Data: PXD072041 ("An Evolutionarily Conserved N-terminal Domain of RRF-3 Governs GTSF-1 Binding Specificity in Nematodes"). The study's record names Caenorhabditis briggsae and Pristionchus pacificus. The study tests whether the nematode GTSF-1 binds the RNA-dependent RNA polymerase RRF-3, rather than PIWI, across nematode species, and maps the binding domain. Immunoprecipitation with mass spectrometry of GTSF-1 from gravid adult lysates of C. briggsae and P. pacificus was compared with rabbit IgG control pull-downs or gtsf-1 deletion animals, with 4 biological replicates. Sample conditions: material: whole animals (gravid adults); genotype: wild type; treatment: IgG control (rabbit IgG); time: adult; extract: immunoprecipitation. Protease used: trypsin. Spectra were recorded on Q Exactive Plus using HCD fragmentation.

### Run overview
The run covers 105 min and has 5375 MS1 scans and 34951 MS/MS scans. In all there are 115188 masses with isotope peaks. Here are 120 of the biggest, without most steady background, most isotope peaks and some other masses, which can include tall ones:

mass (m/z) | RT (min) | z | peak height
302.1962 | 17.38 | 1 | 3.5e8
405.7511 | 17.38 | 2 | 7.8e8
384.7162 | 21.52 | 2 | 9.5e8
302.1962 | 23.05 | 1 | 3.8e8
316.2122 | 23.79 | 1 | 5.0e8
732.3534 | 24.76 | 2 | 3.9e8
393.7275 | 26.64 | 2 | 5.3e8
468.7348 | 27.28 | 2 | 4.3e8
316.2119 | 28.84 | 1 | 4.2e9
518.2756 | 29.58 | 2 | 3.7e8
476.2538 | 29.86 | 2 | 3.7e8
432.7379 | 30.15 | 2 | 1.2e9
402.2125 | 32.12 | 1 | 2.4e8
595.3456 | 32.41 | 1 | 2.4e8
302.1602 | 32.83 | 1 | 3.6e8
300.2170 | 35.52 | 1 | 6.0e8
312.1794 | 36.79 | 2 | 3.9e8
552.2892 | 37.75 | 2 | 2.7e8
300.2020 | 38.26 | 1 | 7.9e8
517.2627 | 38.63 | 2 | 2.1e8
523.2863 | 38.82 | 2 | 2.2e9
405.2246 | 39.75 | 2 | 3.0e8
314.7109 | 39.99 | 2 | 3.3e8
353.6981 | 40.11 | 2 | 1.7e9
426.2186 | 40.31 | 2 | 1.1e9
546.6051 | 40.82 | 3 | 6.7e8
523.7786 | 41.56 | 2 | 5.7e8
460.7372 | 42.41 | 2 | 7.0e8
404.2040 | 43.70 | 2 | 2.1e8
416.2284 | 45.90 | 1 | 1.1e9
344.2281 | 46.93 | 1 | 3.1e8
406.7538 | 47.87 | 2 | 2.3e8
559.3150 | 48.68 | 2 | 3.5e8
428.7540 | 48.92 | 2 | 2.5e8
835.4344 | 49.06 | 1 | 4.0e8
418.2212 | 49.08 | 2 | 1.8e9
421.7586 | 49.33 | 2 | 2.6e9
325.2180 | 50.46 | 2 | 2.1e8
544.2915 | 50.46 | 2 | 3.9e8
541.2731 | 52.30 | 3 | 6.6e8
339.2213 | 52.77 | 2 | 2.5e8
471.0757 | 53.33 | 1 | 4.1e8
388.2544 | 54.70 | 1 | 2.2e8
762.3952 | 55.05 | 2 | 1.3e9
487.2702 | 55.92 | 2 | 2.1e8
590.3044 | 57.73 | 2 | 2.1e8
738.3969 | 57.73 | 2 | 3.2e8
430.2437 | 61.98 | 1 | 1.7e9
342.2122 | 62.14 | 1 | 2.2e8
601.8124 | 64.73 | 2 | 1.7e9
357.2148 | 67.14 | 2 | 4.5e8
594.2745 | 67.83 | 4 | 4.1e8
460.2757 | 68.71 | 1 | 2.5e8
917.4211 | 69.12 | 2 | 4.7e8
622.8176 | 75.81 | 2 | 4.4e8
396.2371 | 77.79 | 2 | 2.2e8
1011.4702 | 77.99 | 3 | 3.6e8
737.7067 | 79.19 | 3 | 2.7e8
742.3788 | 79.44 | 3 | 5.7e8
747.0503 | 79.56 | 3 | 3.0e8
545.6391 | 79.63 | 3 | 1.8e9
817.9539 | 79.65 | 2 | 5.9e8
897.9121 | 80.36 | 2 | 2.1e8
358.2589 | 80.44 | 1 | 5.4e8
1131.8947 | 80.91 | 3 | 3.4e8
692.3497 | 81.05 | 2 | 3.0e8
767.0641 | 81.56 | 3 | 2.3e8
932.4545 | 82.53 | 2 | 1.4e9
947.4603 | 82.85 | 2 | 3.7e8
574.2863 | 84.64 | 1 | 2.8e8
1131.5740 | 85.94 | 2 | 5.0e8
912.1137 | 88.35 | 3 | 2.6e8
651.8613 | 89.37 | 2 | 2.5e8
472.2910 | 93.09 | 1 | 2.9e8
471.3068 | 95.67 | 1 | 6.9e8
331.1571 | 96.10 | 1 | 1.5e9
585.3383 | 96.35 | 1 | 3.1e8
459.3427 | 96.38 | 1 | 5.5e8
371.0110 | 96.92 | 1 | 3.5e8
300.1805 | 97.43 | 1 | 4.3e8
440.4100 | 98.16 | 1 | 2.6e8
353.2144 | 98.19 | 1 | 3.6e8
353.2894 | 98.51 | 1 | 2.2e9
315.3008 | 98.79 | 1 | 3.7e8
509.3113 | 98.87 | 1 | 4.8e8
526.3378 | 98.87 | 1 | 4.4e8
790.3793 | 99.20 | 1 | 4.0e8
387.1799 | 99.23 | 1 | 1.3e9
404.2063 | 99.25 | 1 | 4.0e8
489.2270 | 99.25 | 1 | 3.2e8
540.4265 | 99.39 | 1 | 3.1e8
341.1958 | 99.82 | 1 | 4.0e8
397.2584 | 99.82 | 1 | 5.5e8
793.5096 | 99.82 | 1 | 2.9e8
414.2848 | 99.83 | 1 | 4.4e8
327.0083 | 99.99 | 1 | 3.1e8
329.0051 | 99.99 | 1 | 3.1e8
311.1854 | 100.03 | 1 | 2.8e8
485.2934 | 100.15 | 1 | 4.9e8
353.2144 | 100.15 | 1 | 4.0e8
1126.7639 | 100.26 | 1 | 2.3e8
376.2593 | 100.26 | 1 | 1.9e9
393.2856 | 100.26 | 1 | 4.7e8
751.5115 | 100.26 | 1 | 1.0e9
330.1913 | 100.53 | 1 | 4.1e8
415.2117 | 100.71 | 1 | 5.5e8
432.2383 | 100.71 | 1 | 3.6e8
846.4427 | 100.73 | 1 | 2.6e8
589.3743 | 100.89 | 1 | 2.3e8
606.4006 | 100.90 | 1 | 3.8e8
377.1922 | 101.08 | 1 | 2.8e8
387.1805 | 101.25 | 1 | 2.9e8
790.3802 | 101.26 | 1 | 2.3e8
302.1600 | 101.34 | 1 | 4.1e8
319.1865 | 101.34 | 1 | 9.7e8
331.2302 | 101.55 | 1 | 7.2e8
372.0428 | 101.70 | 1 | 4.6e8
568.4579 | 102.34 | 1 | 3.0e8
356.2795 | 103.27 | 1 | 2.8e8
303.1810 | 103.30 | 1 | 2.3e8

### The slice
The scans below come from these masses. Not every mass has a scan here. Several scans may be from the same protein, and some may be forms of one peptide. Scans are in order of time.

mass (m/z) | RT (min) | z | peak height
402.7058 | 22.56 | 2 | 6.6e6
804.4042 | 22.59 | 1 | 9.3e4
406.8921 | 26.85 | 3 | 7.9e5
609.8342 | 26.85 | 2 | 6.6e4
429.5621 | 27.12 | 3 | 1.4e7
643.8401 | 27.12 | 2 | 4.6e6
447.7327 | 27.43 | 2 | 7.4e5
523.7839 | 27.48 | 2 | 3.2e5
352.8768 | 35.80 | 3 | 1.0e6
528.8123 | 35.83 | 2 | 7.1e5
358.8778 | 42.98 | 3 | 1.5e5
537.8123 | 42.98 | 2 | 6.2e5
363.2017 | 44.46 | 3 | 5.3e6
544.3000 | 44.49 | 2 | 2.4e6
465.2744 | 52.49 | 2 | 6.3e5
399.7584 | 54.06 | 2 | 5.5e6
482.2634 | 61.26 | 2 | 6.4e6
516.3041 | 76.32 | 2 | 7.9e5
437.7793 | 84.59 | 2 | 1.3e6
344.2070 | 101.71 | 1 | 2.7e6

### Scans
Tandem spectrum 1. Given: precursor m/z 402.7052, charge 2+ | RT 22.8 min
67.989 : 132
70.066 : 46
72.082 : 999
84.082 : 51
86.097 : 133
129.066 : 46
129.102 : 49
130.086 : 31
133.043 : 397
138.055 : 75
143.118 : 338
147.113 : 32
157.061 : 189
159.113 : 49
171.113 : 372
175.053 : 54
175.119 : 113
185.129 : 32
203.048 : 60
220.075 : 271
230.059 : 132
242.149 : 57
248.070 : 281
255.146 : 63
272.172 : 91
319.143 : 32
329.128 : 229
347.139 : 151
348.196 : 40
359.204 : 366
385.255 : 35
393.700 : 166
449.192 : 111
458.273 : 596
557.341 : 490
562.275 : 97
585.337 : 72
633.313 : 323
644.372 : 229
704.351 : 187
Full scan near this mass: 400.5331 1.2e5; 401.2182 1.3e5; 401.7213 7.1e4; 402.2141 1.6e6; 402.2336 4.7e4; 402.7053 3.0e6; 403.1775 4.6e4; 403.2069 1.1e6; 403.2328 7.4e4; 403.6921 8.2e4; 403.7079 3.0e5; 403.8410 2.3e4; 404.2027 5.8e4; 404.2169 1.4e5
Proposed sequence: C[Carbamidomethyl]SVVSPR, confident
Ion assignments:
67.989 : 132 <unassigned>
70.066 : 46 <imm. P>
72.082 : 999 <imm. V>
84.082 : 51 <unassigned>
86.097 : 133 <unassigned>
129.066 : 46 <unassigned>
129.102 : 49 <unassigned>
130.086 : 31 <unassigned>
133.043 : 397 <a1+>
138.055 : 75 <unassigned>
143.118 : 338 <unassigned>
147.113 : 32 <unassigned>
157.061 : 189 <unassigned>
159.113 : 49 <unassigned>
171.113 : 372 <unassigned>
175.053 : 54 <unassigned>
175.119 : 113 <y1+>
185.129 : 32 <unassigned>
203.048 : 60 <unassigned>
220.075 : 271 <a2+>
230.059 : 132 <b2-H2O+>
242.149 : 57 <unassigned>
248.070 : 281 <b2+>
255.146 : 63 <y2-NH3+>
272.172 : 91 <y2+>
319.143 : 32 <a3+>
329.128 : 229 <b3-H2O+>
347.139 : 151 <b3+>
348.196 : 40 <unassigned>
359.204 : 366 <y3+>
385.255 : 35 <unassigned>
393.700 : 166 <prec-H2O++>
449.192 : 111 <unassigned>
458.273 : 596 <y4+>
557.341 : 490 <y5+>
562.275 : 97 <unassigned>
585.337 : 72 <unassigned>
633.313 : 323 <unassigned>
644.372 : 229 <y6+>
704.351 : 187 <unassigned>

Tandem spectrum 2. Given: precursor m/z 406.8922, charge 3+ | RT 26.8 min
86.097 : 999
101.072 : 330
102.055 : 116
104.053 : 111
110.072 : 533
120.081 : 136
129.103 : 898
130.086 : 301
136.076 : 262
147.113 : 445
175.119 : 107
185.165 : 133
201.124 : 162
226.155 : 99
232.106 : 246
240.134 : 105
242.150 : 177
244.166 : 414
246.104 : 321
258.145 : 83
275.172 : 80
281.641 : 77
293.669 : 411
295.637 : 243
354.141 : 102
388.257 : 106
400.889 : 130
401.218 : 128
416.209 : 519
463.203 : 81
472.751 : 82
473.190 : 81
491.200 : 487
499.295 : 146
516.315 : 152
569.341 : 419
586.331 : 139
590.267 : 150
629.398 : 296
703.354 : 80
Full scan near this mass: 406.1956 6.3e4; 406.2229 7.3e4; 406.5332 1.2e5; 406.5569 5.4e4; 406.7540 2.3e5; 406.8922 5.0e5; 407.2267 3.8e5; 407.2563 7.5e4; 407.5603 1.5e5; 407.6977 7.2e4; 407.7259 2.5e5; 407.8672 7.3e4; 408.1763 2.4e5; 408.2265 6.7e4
Proposed sequence: HTDHVIQLQK, confident
Ion assignments:
86.097 : 999 <imm. L/I>
101.072 : 330 <imm. Q>
102.055 : 116 <unassigned>
104.053 : 111 <unassigned>
110.072 : 533 <imm. H>
120.081 : 136 <unassigned>
129.103 : 898 <y1-H2O+>
130.086 : 301 <y1-NH3+>
136.076 : 262 <unassigned>
147.113 : 445 <y1+>
175.119 : 107 <unassigned>
185.165 : 133 <unassigned>
201.124 : 162 <unassigned>
226.155 : 99 <unassigned>
232.106 : 246 <unassigned>
240.134 : 105 <unassigned>
242.150 : 177 <IQ internal>
244.166 : 414 <unassigned>
246.104 : 321 <b4++>
258.145 : 83 <y2-NH3+>
275.172 : 80 <y2+>
281.641 : 77 <unassigned>
293.669 : 411 <unassigned>
295.637 : 243 <b5++>
354.141 : 102 <b3+>
388.257 : 106 <y3+>
400.889 : 130 <prec-H2O+++>
401.218 : 128 <prec-NH3+++>
416.209 : 519 <b7++>
463.203 : 81 <a4+>
472.751 : 82 <b8++>
473.190 : 81 <b4-H2O+>
491.200 : 487 <b4+>
499.295 : 146 <unassigned>
516.315 : 152 <y4+>
569.341 : 419 <unassigned>
586.331 : 139 <unassigned>
590.267 : 150 <b5+>
629.398 : 296 <y5+>
703.354 : 80 <b6+>

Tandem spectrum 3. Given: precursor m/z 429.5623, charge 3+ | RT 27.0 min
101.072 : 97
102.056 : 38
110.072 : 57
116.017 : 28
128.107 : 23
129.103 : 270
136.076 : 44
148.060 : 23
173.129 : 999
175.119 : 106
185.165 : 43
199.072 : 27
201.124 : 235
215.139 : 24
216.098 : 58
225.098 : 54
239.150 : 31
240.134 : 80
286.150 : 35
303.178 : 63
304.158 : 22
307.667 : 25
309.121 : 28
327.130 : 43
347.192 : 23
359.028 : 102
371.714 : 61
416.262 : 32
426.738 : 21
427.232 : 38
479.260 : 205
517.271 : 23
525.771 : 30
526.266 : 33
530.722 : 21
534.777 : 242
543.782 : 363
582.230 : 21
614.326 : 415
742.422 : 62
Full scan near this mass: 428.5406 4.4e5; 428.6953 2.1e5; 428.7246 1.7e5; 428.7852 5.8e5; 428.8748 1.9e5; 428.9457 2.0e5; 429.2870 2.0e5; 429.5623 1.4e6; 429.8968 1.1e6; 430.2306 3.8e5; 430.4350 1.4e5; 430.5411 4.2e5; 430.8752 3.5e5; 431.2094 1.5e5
Proposed sequence: SLESQKPNVER, confident
Ion assignments:
101.072 : 97 <imm. Q>
102.056 : 38 <imm. E>
110.072 : 57 <unassigned>
116.017 : 28 <unassigned>
128.107 : 23 <unassigned>
129.103 : 270 <unassigned>
136.076 : 44 <unassigned>
148.060 : 23 <unassigned>
173.129 : 999 <a2+>
175.119 : 106 <y1+>
185.165 : 43 <unassigned>
199.072 : 27 <unassigned>
201.124 : 235 <b2+>
215.139 : 24 <unassigned>
216.098 : 58 <SQ internal>
225.098 : 54 <unassigned>
239.150 : 31 <unassigned>
240.134 : 80 <unassigned>
286.150 : 35 <y2-H2O+>
303.178 : 63 <unassigned>
304.158 : 22 <unassigned>
307.667 : 25 <y5++>
309.121 : 28 <unassigned>
327.130 : 43 <unassigned>
347.192 : 23 <unassigned>
359.028 : 102 <unassigned>
371.714 : 61 <y6++>
416.262 : 32 <unassigned>
426.738 : 21 <y7-H2O++>
427.232 : 38 <y7-NH3++>
479.260 : 205 <y8++>
517.271 : 23 <y4+>
525.771 : 30 <unassigned>
526.266 : 33 <unassigned>
530.722 : 21 <unassigned>
534.777 : 242 <y9-H2O++>
543.782 : 363 <y9++>
582.230 : 21 <unassigned>
614.326 : 415 <y5+>
742.422 : 62 <y6+>

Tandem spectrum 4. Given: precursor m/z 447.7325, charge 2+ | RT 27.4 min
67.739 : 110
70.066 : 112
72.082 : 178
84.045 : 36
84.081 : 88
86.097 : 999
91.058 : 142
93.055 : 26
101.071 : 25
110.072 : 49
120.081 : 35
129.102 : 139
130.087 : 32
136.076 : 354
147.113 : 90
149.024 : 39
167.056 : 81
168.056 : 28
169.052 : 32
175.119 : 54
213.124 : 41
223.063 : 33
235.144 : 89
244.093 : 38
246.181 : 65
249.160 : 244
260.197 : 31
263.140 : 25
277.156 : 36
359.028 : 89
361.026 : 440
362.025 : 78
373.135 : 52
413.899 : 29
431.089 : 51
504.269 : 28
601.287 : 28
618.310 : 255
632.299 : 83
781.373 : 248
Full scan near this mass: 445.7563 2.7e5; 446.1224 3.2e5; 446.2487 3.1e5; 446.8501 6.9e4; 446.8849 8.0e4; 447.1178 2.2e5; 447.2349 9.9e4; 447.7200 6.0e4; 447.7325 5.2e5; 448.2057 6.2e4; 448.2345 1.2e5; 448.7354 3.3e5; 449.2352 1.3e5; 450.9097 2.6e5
Proposed sequence: IYNEEVK, confident
Ion assignments:
67.739 : 110 <unassigned>
70.066 : 112 <unassigned>
72.082 : 178 <imm. V>
84.045 : 36 <imm. E-H2O>
84.081 : 88 <imm. K-NH3>
86.097 : 999 <imm. L/I>
91.058 : 142 <unassigned>
93.055 : 26 <unassigned>
101.071 : 25 <unassigned>
110.072 : 49 <unassigned>
120.081 : 35 <unassigned>
129.102 : 139 <y1-H2O+>
130.087 : 32 <y1-NH3+>
136.076 : 354 <imm. Y>
147.113 : 90 <y1+>
149.024 : 39 <unassigned>
167.056 : 81 <unassigned>
168.056 : 28 <unassigned>
169.052 : 32 <unassigned>
175.119 : 54 <unassigned>
213.124 : 41 <unassigned>
223.063 : 33 <unassigned>
235.144 : 89 <unassigned>
244.093 : 38 <NE internal>
246.181 : 65 <y2+>
249.160 : 244 <a2+>
260.197 : 31 <unassigned>
263.140 : 25 <unassigned>
277.156 : 36 <b2+>
359.028 : 89 <unassigned>
361.026 : 440 <unassigned>
362.025 : 78 <unassigned>
373.135 : 52 <NEE internal>
413.899 : 29 <unassigned>
431.089 : 51 <unassigned>
504.269 : 28 <y4+>
601.287 : 28 <y5-NH3+>
618.310 : 255 <y5+>
632.299 : 83 <unassigned>
781.373 : 248 <y6+>

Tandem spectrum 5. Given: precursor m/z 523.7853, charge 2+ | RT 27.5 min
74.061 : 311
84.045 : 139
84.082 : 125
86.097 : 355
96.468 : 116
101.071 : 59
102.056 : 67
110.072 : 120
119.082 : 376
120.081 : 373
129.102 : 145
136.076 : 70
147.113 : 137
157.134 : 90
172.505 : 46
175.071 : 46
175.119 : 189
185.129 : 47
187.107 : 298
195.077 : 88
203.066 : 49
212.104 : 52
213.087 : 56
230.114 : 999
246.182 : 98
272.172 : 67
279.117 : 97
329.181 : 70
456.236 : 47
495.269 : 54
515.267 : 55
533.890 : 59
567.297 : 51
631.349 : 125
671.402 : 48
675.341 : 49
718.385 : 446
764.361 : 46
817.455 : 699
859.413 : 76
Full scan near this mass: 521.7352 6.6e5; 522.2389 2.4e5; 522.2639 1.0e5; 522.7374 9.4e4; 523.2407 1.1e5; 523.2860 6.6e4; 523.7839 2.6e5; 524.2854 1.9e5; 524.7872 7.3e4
Proposed sequence: TQVSNTLQR, leaning
Ion assignments:
74.061 : 311 <a1+>
84.045 : 139 <imm. Q-NH3>
84.082 : 125 <unassigned>
86.097 : 355 <imm. L/I>
96.468 : 116 <unassigned>
101.071 : 59 <imm. Q>
102.056 : 67 <unassigned>
110.072 : 120 <unassigned>
119.082 : 376 <unassigned>
120.081 : 373 <unassigned>
129.102 : 145 <unassigned>
136.076 : 70 <unassigned>
147.113 : 137 <unassigned>
157.134 : 90 <unassigned>
172.505 : 46 <unassigned>
175.071 : 46 <unassigned>
175.119 : 189 <y1+>
185.129 : 47 <unassigned>
187.107 : 298 <VS internal>
195.077 : 88 <unassigned>
203.066 : 49 <unassigned>
212.104 : 52 <b2-H2O+>
213.087 : 56 <b2-NH3+>
230.114 : 999 <b2+>
246.182 : 98 <unassigned>
272.172 : 67 <unassigned>
279.117 : 97 <unassigned>
329.181 : 70 <b3+>
456.236 : 47 <unassigned>
495.269 : 54 <unassigned>
515.267 : 55 <prec-NH3++>
533.890 : 59 <unassigned>
567.297 : 51 <unassigned>
631.349 : 125 <y5+>
671.402 : 48 <unassigned>
675.341 : 49 <unassigned>
718.385 : 446 <y6+>
764.361 : 46 <unassigned>
817.455 : 699 <y7+>
859.413 : 76 <unassigned>

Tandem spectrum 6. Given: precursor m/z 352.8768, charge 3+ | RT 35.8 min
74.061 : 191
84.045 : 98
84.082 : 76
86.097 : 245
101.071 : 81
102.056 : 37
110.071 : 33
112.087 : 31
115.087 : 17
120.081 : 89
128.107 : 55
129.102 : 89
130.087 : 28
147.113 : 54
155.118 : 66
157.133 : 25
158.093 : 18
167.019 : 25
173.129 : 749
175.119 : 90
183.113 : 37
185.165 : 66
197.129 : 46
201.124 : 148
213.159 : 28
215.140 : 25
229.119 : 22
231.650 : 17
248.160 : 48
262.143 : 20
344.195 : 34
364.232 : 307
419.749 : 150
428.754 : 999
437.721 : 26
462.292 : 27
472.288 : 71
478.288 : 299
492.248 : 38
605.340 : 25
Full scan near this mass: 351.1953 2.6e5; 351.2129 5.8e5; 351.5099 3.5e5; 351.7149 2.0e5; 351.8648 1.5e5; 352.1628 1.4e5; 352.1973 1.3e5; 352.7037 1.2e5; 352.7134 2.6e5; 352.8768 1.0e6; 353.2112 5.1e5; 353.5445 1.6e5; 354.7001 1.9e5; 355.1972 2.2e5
Proposed sequence: TVEVRPLSR, fairly confident
Ion assignments:
74.061 : 191 <a1+>
84.045 : 98 <imm. E-H2O>
84.082 : 76 <unassigned>
86.097 : 245 <imm. L/I>
101.071 : 81 <unassigned>
102.056 : 37 <imm. E>
110.071 : 33 <unassigned>
112.087 : 31 <imm. R-NH3>
115.087 : 17 <unassigned>
120.081 : 89 <unassigned>
128.107 : 55 <unassigned>
129.102 : 89 <unassigned>
130.087 : 28 <unassigned>
147.113 : 54 <unassigned>
155.118 : 66 <unassigned>
157.133 : 25 <unassigned>
158.093 : 18 <y1-NH3+>
167.019 : 25 <unassigned>
173.129 : 749 <a2+>
175.119 : 90 <y1+>
183.113 : 37 <b2-H2O+>
185.165 : 66 <unassigned>
197.129 : 46 <unassigned>
201.124 : 148 <b2+>
213.159 : 28 <unassigned>
215.140 : 25 <unassigned>
229.119 : 22 <VE internal>
231.650 : 17 <unassigned>
248.160 : 48 <unassigned>
262.143 : 20 <unassigned>
344.195 : 34 <unassigned>
364.232 : 307 <y6++>
419.749 : 150 <y7-H2O++>
428.754 : 999 <y7++>
437.721 : 26 <unassigned>
462.292 : 27 <unassigned>
472.288 : 71 <y4+>
478.288 : 299 <y8++>
492.248 : 38 <unassigned>
605.340 : 25 <unassigned>

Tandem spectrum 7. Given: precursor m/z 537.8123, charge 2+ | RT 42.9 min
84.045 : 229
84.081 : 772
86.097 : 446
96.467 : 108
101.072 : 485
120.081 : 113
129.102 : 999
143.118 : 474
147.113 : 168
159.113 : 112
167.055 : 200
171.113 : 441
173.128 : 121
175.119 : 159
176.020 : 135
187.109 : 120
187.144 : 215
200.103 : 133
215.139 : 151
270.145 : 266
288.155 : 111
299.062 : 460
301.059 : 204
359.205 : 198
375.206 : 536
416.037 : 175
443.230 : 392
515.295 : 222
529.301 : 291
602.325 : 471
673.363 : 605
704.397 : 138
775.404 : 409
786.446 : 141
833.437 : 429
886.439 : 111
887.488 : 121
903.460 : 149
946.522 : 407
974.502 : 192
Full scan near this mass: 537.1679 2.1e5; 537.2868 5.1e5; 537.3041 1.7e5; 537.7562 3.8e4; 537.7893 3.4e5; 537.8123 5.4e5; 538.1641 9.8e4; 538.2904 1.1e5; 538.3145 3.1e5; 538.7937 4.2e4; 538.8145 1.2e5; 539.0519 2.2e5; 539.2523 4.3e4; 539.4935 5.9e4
Proposed sequence: KLESDLITR, fairly confident
Ion assignments:
84.045 : 229 <imm. E-H2O>
84.081 : 772 <imm. K-NH3>
86.097 : 446 <imm. L/I>
96.467 : 108 <unassigned>
101.072 : 485 <unassigned>
120.081 : 113 <unassigned>
129.102 : 999 <unassigned>
143.118 : 474 <unassigned>
147.113 : 168 <unassigned>
159.113 : 112 <unassigned>
167.055 : 200 <unassigned>
171.113 : 441 <unassigned>
173.128 : 121 <unassigned>
175.119 : 159 <y1+>
176.020 : 135 <unassigned>
187.109 : 120 <unassigned>
187.144 : 215 <unassigned>
200.103 : 133 <unassigned>
215.139 : 151 <unassigned>
270.145 : 266 <unassigned>
288.155 : 111 <unassigned>
299.062 : 460 <unassigned>
301.059 : 204 <unassigned>
359.205 : 198 <unassigned>
375.206 : 536 <unassigned>
416.037 : 175 <unassigned>
443.230 : 392 <unassigned>
515.295 : 222 <unassigned>
529.301 : 291 <prec-NH3++>
602.325 : 471 <unassigned>
673.363 : 605 <unassigned>
704.397 : 138 <y6+>
775.404 : 409 <unassigned>
786.446 : 141 <unassigned>
833.437 : 429 <y7+>
886.439 : 111 <unassigned>
887.488 : 121 <unassigned>
903.460 : 149 <unassigned>
946.522 : 407 <y8+>
974.502 : 192 <unassigned>
Probable co-eluting peptide: VAQGETLPMK (2+, m/z 537.29): y1+ = 147.113; b2+ = 171.113; y3+ = 375.206; y7+ = 775.404; y8+ = 903.460; y9+ = 974.502

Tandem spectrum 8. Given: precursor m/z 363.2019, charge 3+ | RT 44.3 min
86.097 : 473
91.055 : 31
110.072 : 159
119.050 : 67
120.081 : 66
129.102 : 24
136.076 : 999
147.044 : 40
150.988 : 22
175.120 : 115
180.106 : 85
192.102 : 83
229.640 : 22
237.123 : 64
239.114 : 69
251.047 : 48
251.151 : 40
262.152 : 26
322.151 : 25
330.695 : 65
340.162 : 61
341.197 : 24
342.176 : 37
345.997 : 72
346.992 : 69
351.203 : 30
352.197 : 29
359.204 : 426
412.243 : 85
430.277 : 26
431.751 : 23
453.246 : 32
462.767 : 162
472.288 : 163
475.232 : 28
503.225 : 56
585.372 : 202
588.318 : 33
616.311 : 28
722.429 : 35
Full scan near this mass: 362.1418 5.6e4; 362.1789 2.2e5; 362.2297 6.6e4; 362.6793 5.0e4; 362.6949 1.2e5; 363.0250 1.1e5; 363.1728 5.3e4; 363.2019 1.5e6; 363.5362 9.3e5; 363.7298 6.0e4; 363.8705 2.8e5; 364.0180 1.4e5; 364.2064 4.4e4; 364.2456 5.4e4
Proposed sequence: YTTHLLPSR, confident
Ion assignments:
86.097 : 473 <imm. L/I>
91.055 : 31 <unassigned>
110.072 : 159 <imm. H>
119.050 : 67 <unassigned>
120.081 : 66 <unassigned>
129.102 : 24 <unassigned>
136.076 : 999 <imm. Y>
147.044 : 40 <unassigned>
150.988 : 22 <unassigned>
175.120 : 115 <y1+>
180.106 : 85 <y3++>
192.102 : 83 <unassigned>
229.640 : 22 <unassigned>
237.123 : 64 <a2+>
239.114 : 69 <TH internal>
251.047 : 48 <unassigned>
251.151 : 40 <HL internal>
262.152 : 26 <y2+>
322.151 : 25 <TTH-H2O internal>
330.695 : 65 <unassigned>
340.162 : 61 <TTH internal>
341.197 : 24 <y3-H2O+>
342.176 : 37 <y3-NH3+>
345.997 : 72 <unassigned>
346.992 : 69 <unassigned>
351.203 : 30 <unassigned>
352.197 : 29 <THL internal>
359.204 : 426 <y3+>
412.243 : 85 <y7++>
430.277 : 26 <unassigned>
431.751 : 23 <unassigned>
453.246 : 32 <TTHL internal>
462.767 : 162 <y8++>
472.288 : 163 <y4+>
475.232 : 28 <a4+>
503.225 : 56 <b4+>
585.372 : 202 <y5+>
588.318 : 33 <a5+>
616.311 : 28 <b5+>
722.429 : 35 <y6+>

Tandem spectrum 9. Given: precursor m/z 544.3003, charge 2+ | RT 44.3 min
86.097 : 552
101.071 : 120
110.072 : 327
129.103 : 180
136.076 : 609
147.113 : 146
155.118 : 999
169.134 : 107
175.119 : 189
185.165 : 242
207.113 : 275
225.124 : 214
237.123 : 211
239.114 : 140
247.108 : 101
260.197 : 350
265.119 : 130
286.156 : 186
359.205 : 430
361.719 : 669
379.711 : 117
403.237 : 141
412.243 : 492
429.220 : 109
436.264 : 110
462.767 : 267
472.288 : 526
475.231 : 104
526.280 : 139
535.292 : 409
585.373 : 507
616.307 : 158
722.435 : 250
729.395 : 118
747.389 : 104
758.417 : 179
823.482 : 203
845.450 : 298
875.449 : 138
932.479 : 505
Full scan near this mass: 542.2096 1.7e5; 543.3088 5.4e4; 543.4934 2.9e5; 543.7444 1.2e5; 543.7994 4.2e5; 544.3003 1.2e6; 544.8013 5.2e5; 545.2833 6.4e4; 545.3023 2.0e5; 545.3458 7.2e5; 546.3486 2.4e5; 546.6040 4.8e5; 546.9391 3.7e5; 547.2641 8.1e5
The same neutral mass as scan 8, in a different charge state and at about the same time. The peaks in common include that scan's b5+, y1+, y3+, y4+, y5+, y6+, y7++ and y8++.
Proposed sequence: YTTHLLPSR, confident
Ion assignments:
86.097 : 552 <imm. L/I>
101.071 : 120 <unassigned>
110.072 : 327 <imm. H>
129.103 : 180 <unassigned>
136.076 : 609 <imm. Y>
147.113 : 146 <unassigned>
155.118 : 999 <unassigned>
169.134 : 107 <unassigned>
175.119 : 189 <y1+>
185.165 : 242 <unassigned>
207.113 : 275 <unassigned>
225.124 : 214 <unassigned>
237.123 : 211 <a2+>
239.114 : 140 <TH internal>
247.108 : 101 <b2-H2O+>
260.197 : 350 <unassigned>
265.119 : 130 <b2+>
286.156 : 186 <unassigned>
359.205 : 430 <y3+>
361.719 : 669 <y6++>
379.711 : 117 <unassigned>
403.237 : 141 <y7-H2O++>
412.243 : 492 <y7++>
429.220 : 109 <unassigned>
436.264 : 110 <unassigned>
462.767 : 267 <y8++>
472.288 : 526 <y4+>
475.231 : 104 <unassigned>
526.280 : 139 <unassigned>
535.292 : 409 <prec-H2O++>
585.373 : 507 <y5+>
616.307 : 158 <b5+>
722.435 : 250 <y6+>
729.395 : 118 <b6+>
747.389 : 104 <unassigned>
758.417 : 179 <unassigned>
823.482 : 203 <y7+>
845.450 : 298 <unassigned>
875.449 : 138 <unassigned>
932.479 : 505 <unassigned>

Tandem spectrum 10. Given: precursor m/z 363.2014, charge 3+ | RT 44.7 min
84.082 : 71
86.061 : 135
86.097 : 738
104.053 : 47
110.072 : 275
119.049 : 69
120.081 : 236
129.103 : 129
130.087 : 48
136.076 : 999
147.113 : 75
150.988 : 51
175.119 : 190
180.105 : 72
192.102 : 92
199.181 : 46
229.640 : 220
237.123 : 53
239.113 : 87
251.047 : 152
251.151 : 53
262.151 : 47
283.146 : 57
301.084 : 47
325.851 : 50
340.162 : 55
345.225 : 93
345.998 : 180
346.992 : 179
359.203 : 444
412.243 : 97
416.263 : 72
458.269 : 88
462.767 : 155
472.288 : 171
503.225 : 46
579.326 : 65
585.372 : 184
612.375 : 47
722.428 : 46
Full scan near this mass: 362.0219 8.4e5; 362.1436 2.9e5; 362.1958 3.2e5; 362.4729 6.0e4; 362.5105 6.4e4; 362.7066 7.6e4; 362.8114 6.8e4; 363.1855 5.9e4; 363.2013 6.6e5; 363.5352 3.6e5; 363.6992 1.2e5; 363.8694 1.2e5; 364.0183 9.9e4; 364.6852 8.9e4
The same precursor as scan 8 and at about the same time. The peaks in common include scan 8's y2+, y3+, y3++, y4+, y5+, y6+, y7++ and y8++.
Proposed sequence: YTTHLLPSR, confident
Ion assignments:
84.082 : 71 <unassigned>
86.061 : 135 <unassigned>
86.097 : 738 <imm. L/I>
104.053 : 47 <unassigned>
110.072 : 275 <imm. H>
119.049 : 69 <unassigned>
120.081 : 236 <unassigned>
129.103 : 129 <unassigned>
130.087 : 48 <unassigned>
136.076 : 999 <imm. Y>
147.113 : 75 <unassigned>
150.988 : 51 <unassigned>
175.119 : 190 <y1+>
180.105 : 72 <y3++>
192.102 : 92 <unassigned>
199.181 : 46 <unassigned>
229.640 : 220 <unassigned>
237.123 : 53 <a2+>
239.113 : 87 <TH internal>
251.047 : 152 <unassigned>
251.151 : 53 <HL internal>
262.151 : 47 <y2+>
283.146 : 57 <unassigned>
301.084 : 47 <unassigned>
325.851 : 50 <unassigned>
340.162 : 55 <TTH internal>
345.225 : 93 <unassigned>
345.998 : 180 <unassigned>
346.992 : 179 <unassigned>
359.203 : 444 <y3+>
412.243 : 97 <y7++>
416.263 : 72 <unassigned>
458.269 : 88 <unassigned>
462.767 : 155 <y8++>
472.288 : 171 <y4+>
503.225 : 46 <b4+>
579.326 : 65 <unassigned>
585.372 : 184 <y5+>
612.375 : 47 <unassigned>
722.428 : 46 <y6+>

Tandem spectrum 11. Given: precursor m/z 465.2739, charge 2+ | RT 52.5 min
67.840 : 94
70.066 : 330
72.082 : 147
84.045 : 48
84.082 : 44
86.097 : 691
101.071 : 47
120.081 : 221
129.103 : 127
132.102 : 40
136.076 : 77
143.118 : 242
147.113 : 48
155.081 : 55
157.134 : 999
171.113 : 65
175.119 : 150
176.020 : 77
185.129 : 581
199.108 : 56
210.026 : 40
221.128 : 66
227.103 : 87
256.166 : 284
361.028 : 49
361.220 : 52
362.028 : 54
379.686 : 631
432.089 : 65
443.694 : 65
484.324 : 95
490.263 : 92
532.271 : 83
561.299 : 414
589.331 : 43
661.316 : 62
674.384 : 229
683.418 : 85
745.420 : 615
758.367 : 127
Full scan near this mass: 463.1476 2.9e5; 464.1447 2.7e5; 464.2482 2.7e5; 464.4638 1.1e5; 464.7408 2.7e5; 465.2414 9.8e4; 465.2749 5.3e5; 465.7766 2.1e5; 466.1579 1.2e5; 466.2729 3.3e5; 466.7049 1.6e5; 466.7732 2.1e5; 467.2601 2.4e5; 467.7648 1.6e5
Proposed sequence: AIAIAEVSR, confident
Ion assignments:
67.840 : 94 <unassigned>
70.066 : 330 <unassigned>
72.082 : 147 <imm. V>
84.045 : 48 <imm. E-H2O>
84.082 : 44 <unassigned>
86.097 : 691 <imm. L/I>
101.071 : 47 <unassigned>
120.081 : 221 <unassigned>
129.103 : 127 <unassigned>
132.102 : 40 <unassigned>
136.076 : 77 <unassigned>
143.118 : 242 <unassigned>
147.113 : 48 <unassigned>
155.081 : 55 <unassigned>
157.134 : 999 <a2+>
171.113 : 65 <unassigned>
175.119 : 150 <y1+>
176.020 : 77 <unassigned>
185.129 : 581 <b2+>
199.108 : 56 <unassigned>
210.026 : 40 <unassigned>
221.128 : 66 <unassigned>
227.103 : 87 <unassigned>
256.166 : 284 <b3+>
361.028 : 49 <unassigned>
361.220 : 52 <y3+>
362.028 : 54 <unassigned>
379.686 : 631 <unassigned>
432.089 : 65 <unassigned>
443.694 : 65 <unassigned>
484.324 : 95 <unassigned>
490.263 : 92 <y4+>
532.271 : 83 <unassigned>
561.299 : 414 <y5+>
589.331 : 43 <unassigned>
661.316 : 62 <unassigned>
674.384 : 229 <y6+>
683.418 : 85 <unassigned>
745.420 : 615 <y7+>
758.367 : 127 <unassigned>

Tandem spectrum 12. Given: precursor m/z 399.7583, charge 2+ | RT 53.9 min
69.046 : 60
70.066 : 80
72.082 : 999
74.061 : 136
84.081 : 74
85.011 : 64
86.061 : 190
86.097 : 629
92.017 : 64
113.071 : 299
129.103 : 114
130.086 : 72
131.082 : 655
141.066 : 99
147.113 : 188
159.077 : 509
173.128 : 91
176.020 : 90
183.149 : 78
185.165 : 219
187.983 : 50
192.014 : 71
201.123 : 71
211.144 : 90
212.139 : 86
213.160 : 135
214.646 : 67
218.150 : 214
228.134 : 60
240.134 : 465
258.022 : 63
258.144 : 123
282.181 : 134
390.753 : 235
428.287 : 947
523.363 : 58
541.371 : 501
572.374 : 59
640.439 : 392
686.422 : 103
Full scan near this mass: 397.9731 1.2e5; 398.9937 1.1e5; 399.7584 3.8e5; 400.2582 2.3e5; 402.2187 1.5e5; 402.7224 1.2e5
Proposed sequence: GTVLPLAK, leaning
Ion assignments:
69.046 : 60 <unassigned>
70.066 : 80 <imm. P>
72.082 : 999 <imm. V>
74.061 : 136 <imm. T>
84.081 : 74 <imm. K-NH3>
85.011 : 64 <unassigned>
86.061 : 190 <unassigned>
86.097 : 629 <imm. L/I>
92.017 : 64 <unassigned>
113.071 : 299 <unassigned>
129.103 : 114 <y1-H2O+>
130.086 : 72 <y1-NH3+>
131.082 : 655 <a2+>
141.066 : 99 <b2-H2O+>
147.113 : 188 <y1+>
159.077 : 509 <b2+>
173.128 : 91 <unassigned>
176.020 : 90 <unassigned>
183.149 : 78 <LP-CO internal>
185.165 : 219 <VL-CO internal>
187.983 : 50 <unassigned>
192.014 : 71 <unassigned>
201.123 : 71 <y2-NH3+>
211.144 : 90 <LP internal>
212.139 : 86 <unassigned>
213.160 : 135 <VL internal>
214.646 : 67 <y4++>
218.150 : 214 <y2+>
228.134 : 60 <unassigned>
240.134 : 465 <b3-H2O+>
258.022 : 63 <unassigned>
258.144 : 123 <b3+>
282.181 : 134 <PLA internal>
390.753 : 235 <prec-H2O++>
428.287 : 947 <y4+>
523.363 : 58 <unassigned>
541.371 : 501 <y5+>
572.374 : 59 <unassigned>
640.439 : 392 <y6+>
686.422 : 103 <unassigned>

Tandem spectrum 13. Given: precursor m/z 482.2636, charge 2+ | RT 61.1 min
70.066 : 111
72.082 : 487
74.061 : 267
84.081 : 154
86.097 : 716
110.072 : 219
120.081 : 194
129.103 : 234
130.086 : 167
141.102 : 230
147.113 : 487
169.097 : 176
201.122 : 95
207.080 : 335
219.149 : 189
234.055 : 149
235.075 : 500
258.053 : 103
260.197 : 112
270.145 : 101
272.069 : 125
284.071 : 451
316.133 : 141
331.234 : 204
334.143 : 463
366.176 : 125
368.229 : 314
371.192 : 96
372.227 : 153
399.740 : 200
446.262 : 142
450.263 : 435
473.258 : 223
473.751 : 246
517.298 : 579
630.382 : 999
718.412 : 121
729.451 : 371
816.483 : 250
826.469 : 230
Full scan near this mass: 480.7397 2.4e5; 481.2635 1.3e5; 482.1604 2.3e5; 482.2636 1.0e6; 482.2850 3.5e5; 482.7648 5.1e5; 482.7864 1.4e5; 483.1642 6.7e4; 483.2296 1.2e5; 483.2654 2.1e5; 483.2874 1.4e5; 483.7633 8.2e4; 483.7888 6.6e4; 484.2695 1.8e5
Proposed sequence: M[Oxidation]SVLADALK, confident
Ion assignments:
70.066 : 111 <unassigned>
72.082 : 487 <imm. V>
74.061 : 267 <unassigned>
84.081 : 154 <imm. K-NH3>
86.097 : 716 <imm. L/I>
110.072 : 219 <unassigned>
120.081 : 194 <unassigned>
129.103 : 234 <y1-H2O+>
130.086 : 167 <y1-NH3+>
141.102 : 230 <unassigned>
147.113 : 487 <y1+>
169.097 : 176 <unassigned>
201.122 : 95 <unassigned>
207.080 : 335 <a2+>
219.149 : 189 <unassigned>
234.055 : 149 <unassigned>
235.075 : 500 <b2+>
258.053 : 103 <unassigned>
260.197 : 112 <y2+>
270.145 : 101 <b3-CH4SO+>
272.069 : 125 <unassigned>
284.071 : 451 <unassigned>
316.133 : 141 <b3-H2O+>
331.234 : 204 <y3+>
334.143 : 463 <b3+>
366.176 : 125 <unassigned>
368.229 : 314 <unassigned>
371.192 : 96 <LADA internal>
372.227 : 153 <unassigned>
399.740 : 200 <y8-H2O++>
446.262 : 142 <y4+>
450.263 : 435 <prec-CH4SO++>
473.258 : 223 <prec-H2O++>
473.751 : 246 <prec-NH3++>
517.298 : 579 <y5+>
630.382 : 999 <y6+>
718.412 : 121 <unassigned>
729.451 : 371 <y7+>
816.483 : 250 <y8+>
826.469 : 230 <unassigned>

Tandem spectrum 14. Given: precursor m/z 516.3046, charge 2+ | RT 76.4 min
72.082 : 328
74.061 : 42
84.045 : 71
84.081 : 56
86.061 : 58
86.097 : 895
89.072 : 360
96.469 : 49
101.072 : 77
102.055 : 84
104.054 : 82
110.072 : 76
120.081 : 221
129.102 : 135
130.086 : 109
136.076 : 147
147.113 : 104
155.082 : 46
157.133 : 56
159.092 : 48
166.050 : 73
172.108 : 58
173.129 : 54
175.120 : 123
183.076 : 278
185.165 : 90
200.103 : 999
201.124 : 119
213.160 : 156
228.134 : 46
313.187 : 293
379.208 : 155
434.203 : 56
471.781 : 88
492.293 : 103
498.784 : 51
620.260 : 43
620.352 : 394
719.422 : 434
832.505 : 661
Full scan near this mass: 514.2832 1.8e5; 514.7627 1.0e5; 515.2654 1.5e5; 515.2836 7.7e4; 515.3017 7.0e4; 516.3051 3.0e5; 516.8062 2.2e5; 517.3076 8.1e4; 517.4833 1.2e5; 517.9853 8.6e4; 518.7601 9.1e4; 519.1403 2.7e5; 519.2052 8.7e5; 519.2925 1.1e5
Proposed sequence: AQLVQLGFR, fairly confident
Ion assignments:
72.082 : 328 <imm. V>
74.061 : 42 <unassigned>
84.045 : 71 <imm. Q-NH3>
84.081 : 56 <unassigned>
86.061 : 58 <unassigned>
86.097 : 895 <imm. L/I>
89.072 : 360 <unassigned>
96.469 : 49 <unassigned>
101.072 : 77 <imm. Q>
102.055 : 84 <unassigned>
104.054 : 82 <unassigned>
110.072 : 76 <unassigned>
120.081 : 221 <imm. F>
129.102 : 135 <unassigned>
130.086 : 109 <unassigned>
136.076 : 147 <unassigned>
147.113 : 104 <unassigned>
155.082 : 46 <unassigned>
157.133 : 56 <unassigned>
159.092 : 48 <unassigned>
166.050 : 73 <unassigned>
172.108 : 58 <a2+>
173.129 : 54 <unassigned>
175.120 : 123 <y1+>
183.076 : 278 <b2-NH3+>
185.165 : 90 <LV-CO internal>
200.103 : 999 <b2+>
201.124 : 119 <unassigned>
213.160 : 156 <LV internal>
228.134 : 46 <VQ internal>
313.187 : 293 <b3+>
379.208 : 155 <y3+>
434.203 : 56 <unassigned>
471.781 : 88 <unassigned>
492.293 : 103 <y4+>
498.784 : 51 <unassigned>
620.260 : 43 <unassigned>
620.352 : 394 <y5+>
719.422 : 434 <y6+>
832.505 : 661 <y7+>

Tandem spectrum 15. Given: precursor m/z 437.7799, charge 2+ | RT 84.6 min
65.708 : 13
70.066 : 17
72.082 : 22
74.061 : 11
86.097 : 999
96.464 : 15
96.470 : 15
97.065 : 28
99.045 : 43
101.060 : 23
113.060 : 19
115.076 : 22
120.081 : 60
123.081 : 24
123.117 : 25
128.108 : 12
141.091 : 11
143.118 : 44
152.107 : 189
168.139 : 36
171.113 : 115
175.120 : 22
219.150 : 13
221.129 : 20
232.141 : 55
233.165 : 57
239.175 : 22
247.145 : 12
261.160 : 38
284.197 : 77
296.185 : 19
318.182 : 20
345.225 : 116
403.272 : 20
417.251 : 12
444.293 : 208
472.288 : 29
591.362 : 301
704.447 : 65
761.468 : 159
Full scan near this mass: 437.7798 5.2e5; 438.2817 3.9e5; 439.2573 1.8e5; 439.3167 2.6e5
Proposed sequence: LGLFVLGR, confident
Ion assignments:
65.708 : 13 <unassigned>
70.066 : 17 <unassigned>
72.082 : 22 <imm. V>
74.061 : 11 <unassigned>
86.097 : 999 <imm. L/I>
96.464 : 15 <unassigned>
96.470 : 15 <unassigned>
97.065 : 28 <unassigned>
99.045 : 43 <unassigned>
101.060 : 23 <unassigned>
113.060 : 19 <unassigned>
115.076 : 22 <unassigned>
120.081 : 60 <imm. F>
123.081 : 24 <unassigned>
123.117 : 25 <unassigned>
128.108 : 12 <unassigned>
141.091 : 11 <unassigned>
143.118 : 44 <a2+>
152.107 : 189 <unassigned>
168.139 : 36 <unassigned>
171.113 : 115 <b2+>
175.120 : 22 <y1+>
219.150 : 13 <FV-CO internal>
221.129 : 20 <unassigned>
232.141 : 55 <y2+>
233.165 : 57 <LF-CO internal>
239.175 : 22 <unassigned>
247.145 : 12 <FV internal>
261.160 : 38 <LF internal>
284.197 : 77 <b3+>
296.185 : 19 <y5++>
318.182 : 20 <GLF internal>
345.225 : 116 <y3+>
403.272 : 20 <unassigned>
417.251 : 12 <GLFV internal>
444.293 : 208 <y4+>
472.288 : 29 <unassigned>
591.362 : 301 <y5+>
704.447 : 65 <y6+>
761.468 : 159 <y7+>

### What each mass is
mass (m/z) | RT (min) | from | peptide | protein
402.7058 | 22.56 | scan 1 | C[Carbamidomethyl]SVVSPR | 40S ribosomal protein S15a (A0A8R1UB60)
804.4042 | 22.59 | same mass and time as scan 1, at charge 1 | C[Carbamidomethyl]SVVSPR | 40S ribosomal protein S15a (A0A8R1UB60)
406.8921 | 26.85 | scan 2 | HTDHVIQLQK | Tryptophan--tRNA ligase, cytoplasmic (A0A2A6CRJ5)
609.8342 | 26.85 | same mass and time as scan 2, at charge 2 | HTDHVIQLQK | Tryptophan--tRNA ligase, cytoplasmic (A0A2A6CRJ5)
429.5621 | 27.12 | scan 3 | SLESQKPNVER | 60S ribosomal protein L13 (A0A2A6BUB5)
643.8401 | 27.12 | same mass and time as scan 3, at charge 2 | SLESQKPNVER | 60S ribosomal protein L13 (A0A2A6BUB5)
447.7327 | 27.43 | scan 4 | IYNEEVK | Tryptophan--tRNA ligase, cytoplasmic (A0A2A6CRJ5)
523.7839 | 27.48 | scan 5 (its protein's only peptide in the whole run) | TQVSNTLQR (uncertain) | Sfxn-2 (A0A2A6CUF9), if the peptide is right (rests on one peptide)
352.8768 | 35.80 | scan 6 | TVEVRPLSR | Tryptophan--tRNA ligase, cytoplasmic (A0A2A6CRJ5)
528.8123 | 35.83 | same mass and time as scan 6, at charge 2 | TVEVRPLSR | Tryptophan--tRNA ligase, cytoplasmic (A0A2A6CRJ5)
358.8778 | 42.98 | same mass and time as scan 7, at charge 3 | KLESDLITR | Tryptophan--tRNA ligase, cytoplasmic (A0A2A6CRJ5)
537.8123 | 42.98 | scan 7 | KLESDLITR | Tryptophan--tRNA ligase, cytoplasmic (A0A2A6CRJ5)
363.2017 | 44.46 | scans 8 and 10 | YTTHLLPSR | 40S ribosomal protein S15a (A0A8R1UB60)
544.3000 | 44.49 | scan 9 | YTTHLLPSR | 40S ribosomal protein S15a (A0A8R1UB60)
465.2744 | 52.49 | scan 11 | AIAIAEVSR | Tryptophan--tRNA ligase, cytoplasmic (A0A2A6CRJ5)
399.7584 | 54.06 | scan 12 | GTVLPLAK (uncertain) | 60S ribosomal protein L13 (A0A2A6BUB5), if the peptide is right
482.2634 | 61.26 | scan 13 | M[Oxidation]SVLADALK | 40S ribosomal protein S15a (A0A8R1UB60)
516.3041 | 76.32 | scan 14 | AQLVQLGFR | Tryptophan--tRNA ligase, cytoplasmic (A0A2A6CRJ5)
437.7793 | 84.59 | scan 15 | LGLFVLGR | Tryptophan--tRNA ligase, cytoplasmic (A0A2A6CRJ5)
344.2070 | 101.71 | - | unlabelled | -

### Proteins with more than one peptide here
- Scans 1, 8, 9, 10 and 13: 3 peptides of 40S ribosomal protein S15a (WBGene00099830, A0A8R1UB60, Pristionchus pacificus). These scans cover residues 11-19, 79-85 and 96-104 of its 137 residues.
- Scans 2, 4, 6, 7, 11, 14 and 15: 7 peptides of Tryptophan--tRNA ligase, cytoplasmic (WBGene00101410, A0A2A6CRJ5, Pristionchus pacificus). These scans cover residues 752-758, 1033-1042, 1476-1484, 1742-1750, 1994-2001, 2192-2200 and 2508-2516 of its 2942 residues.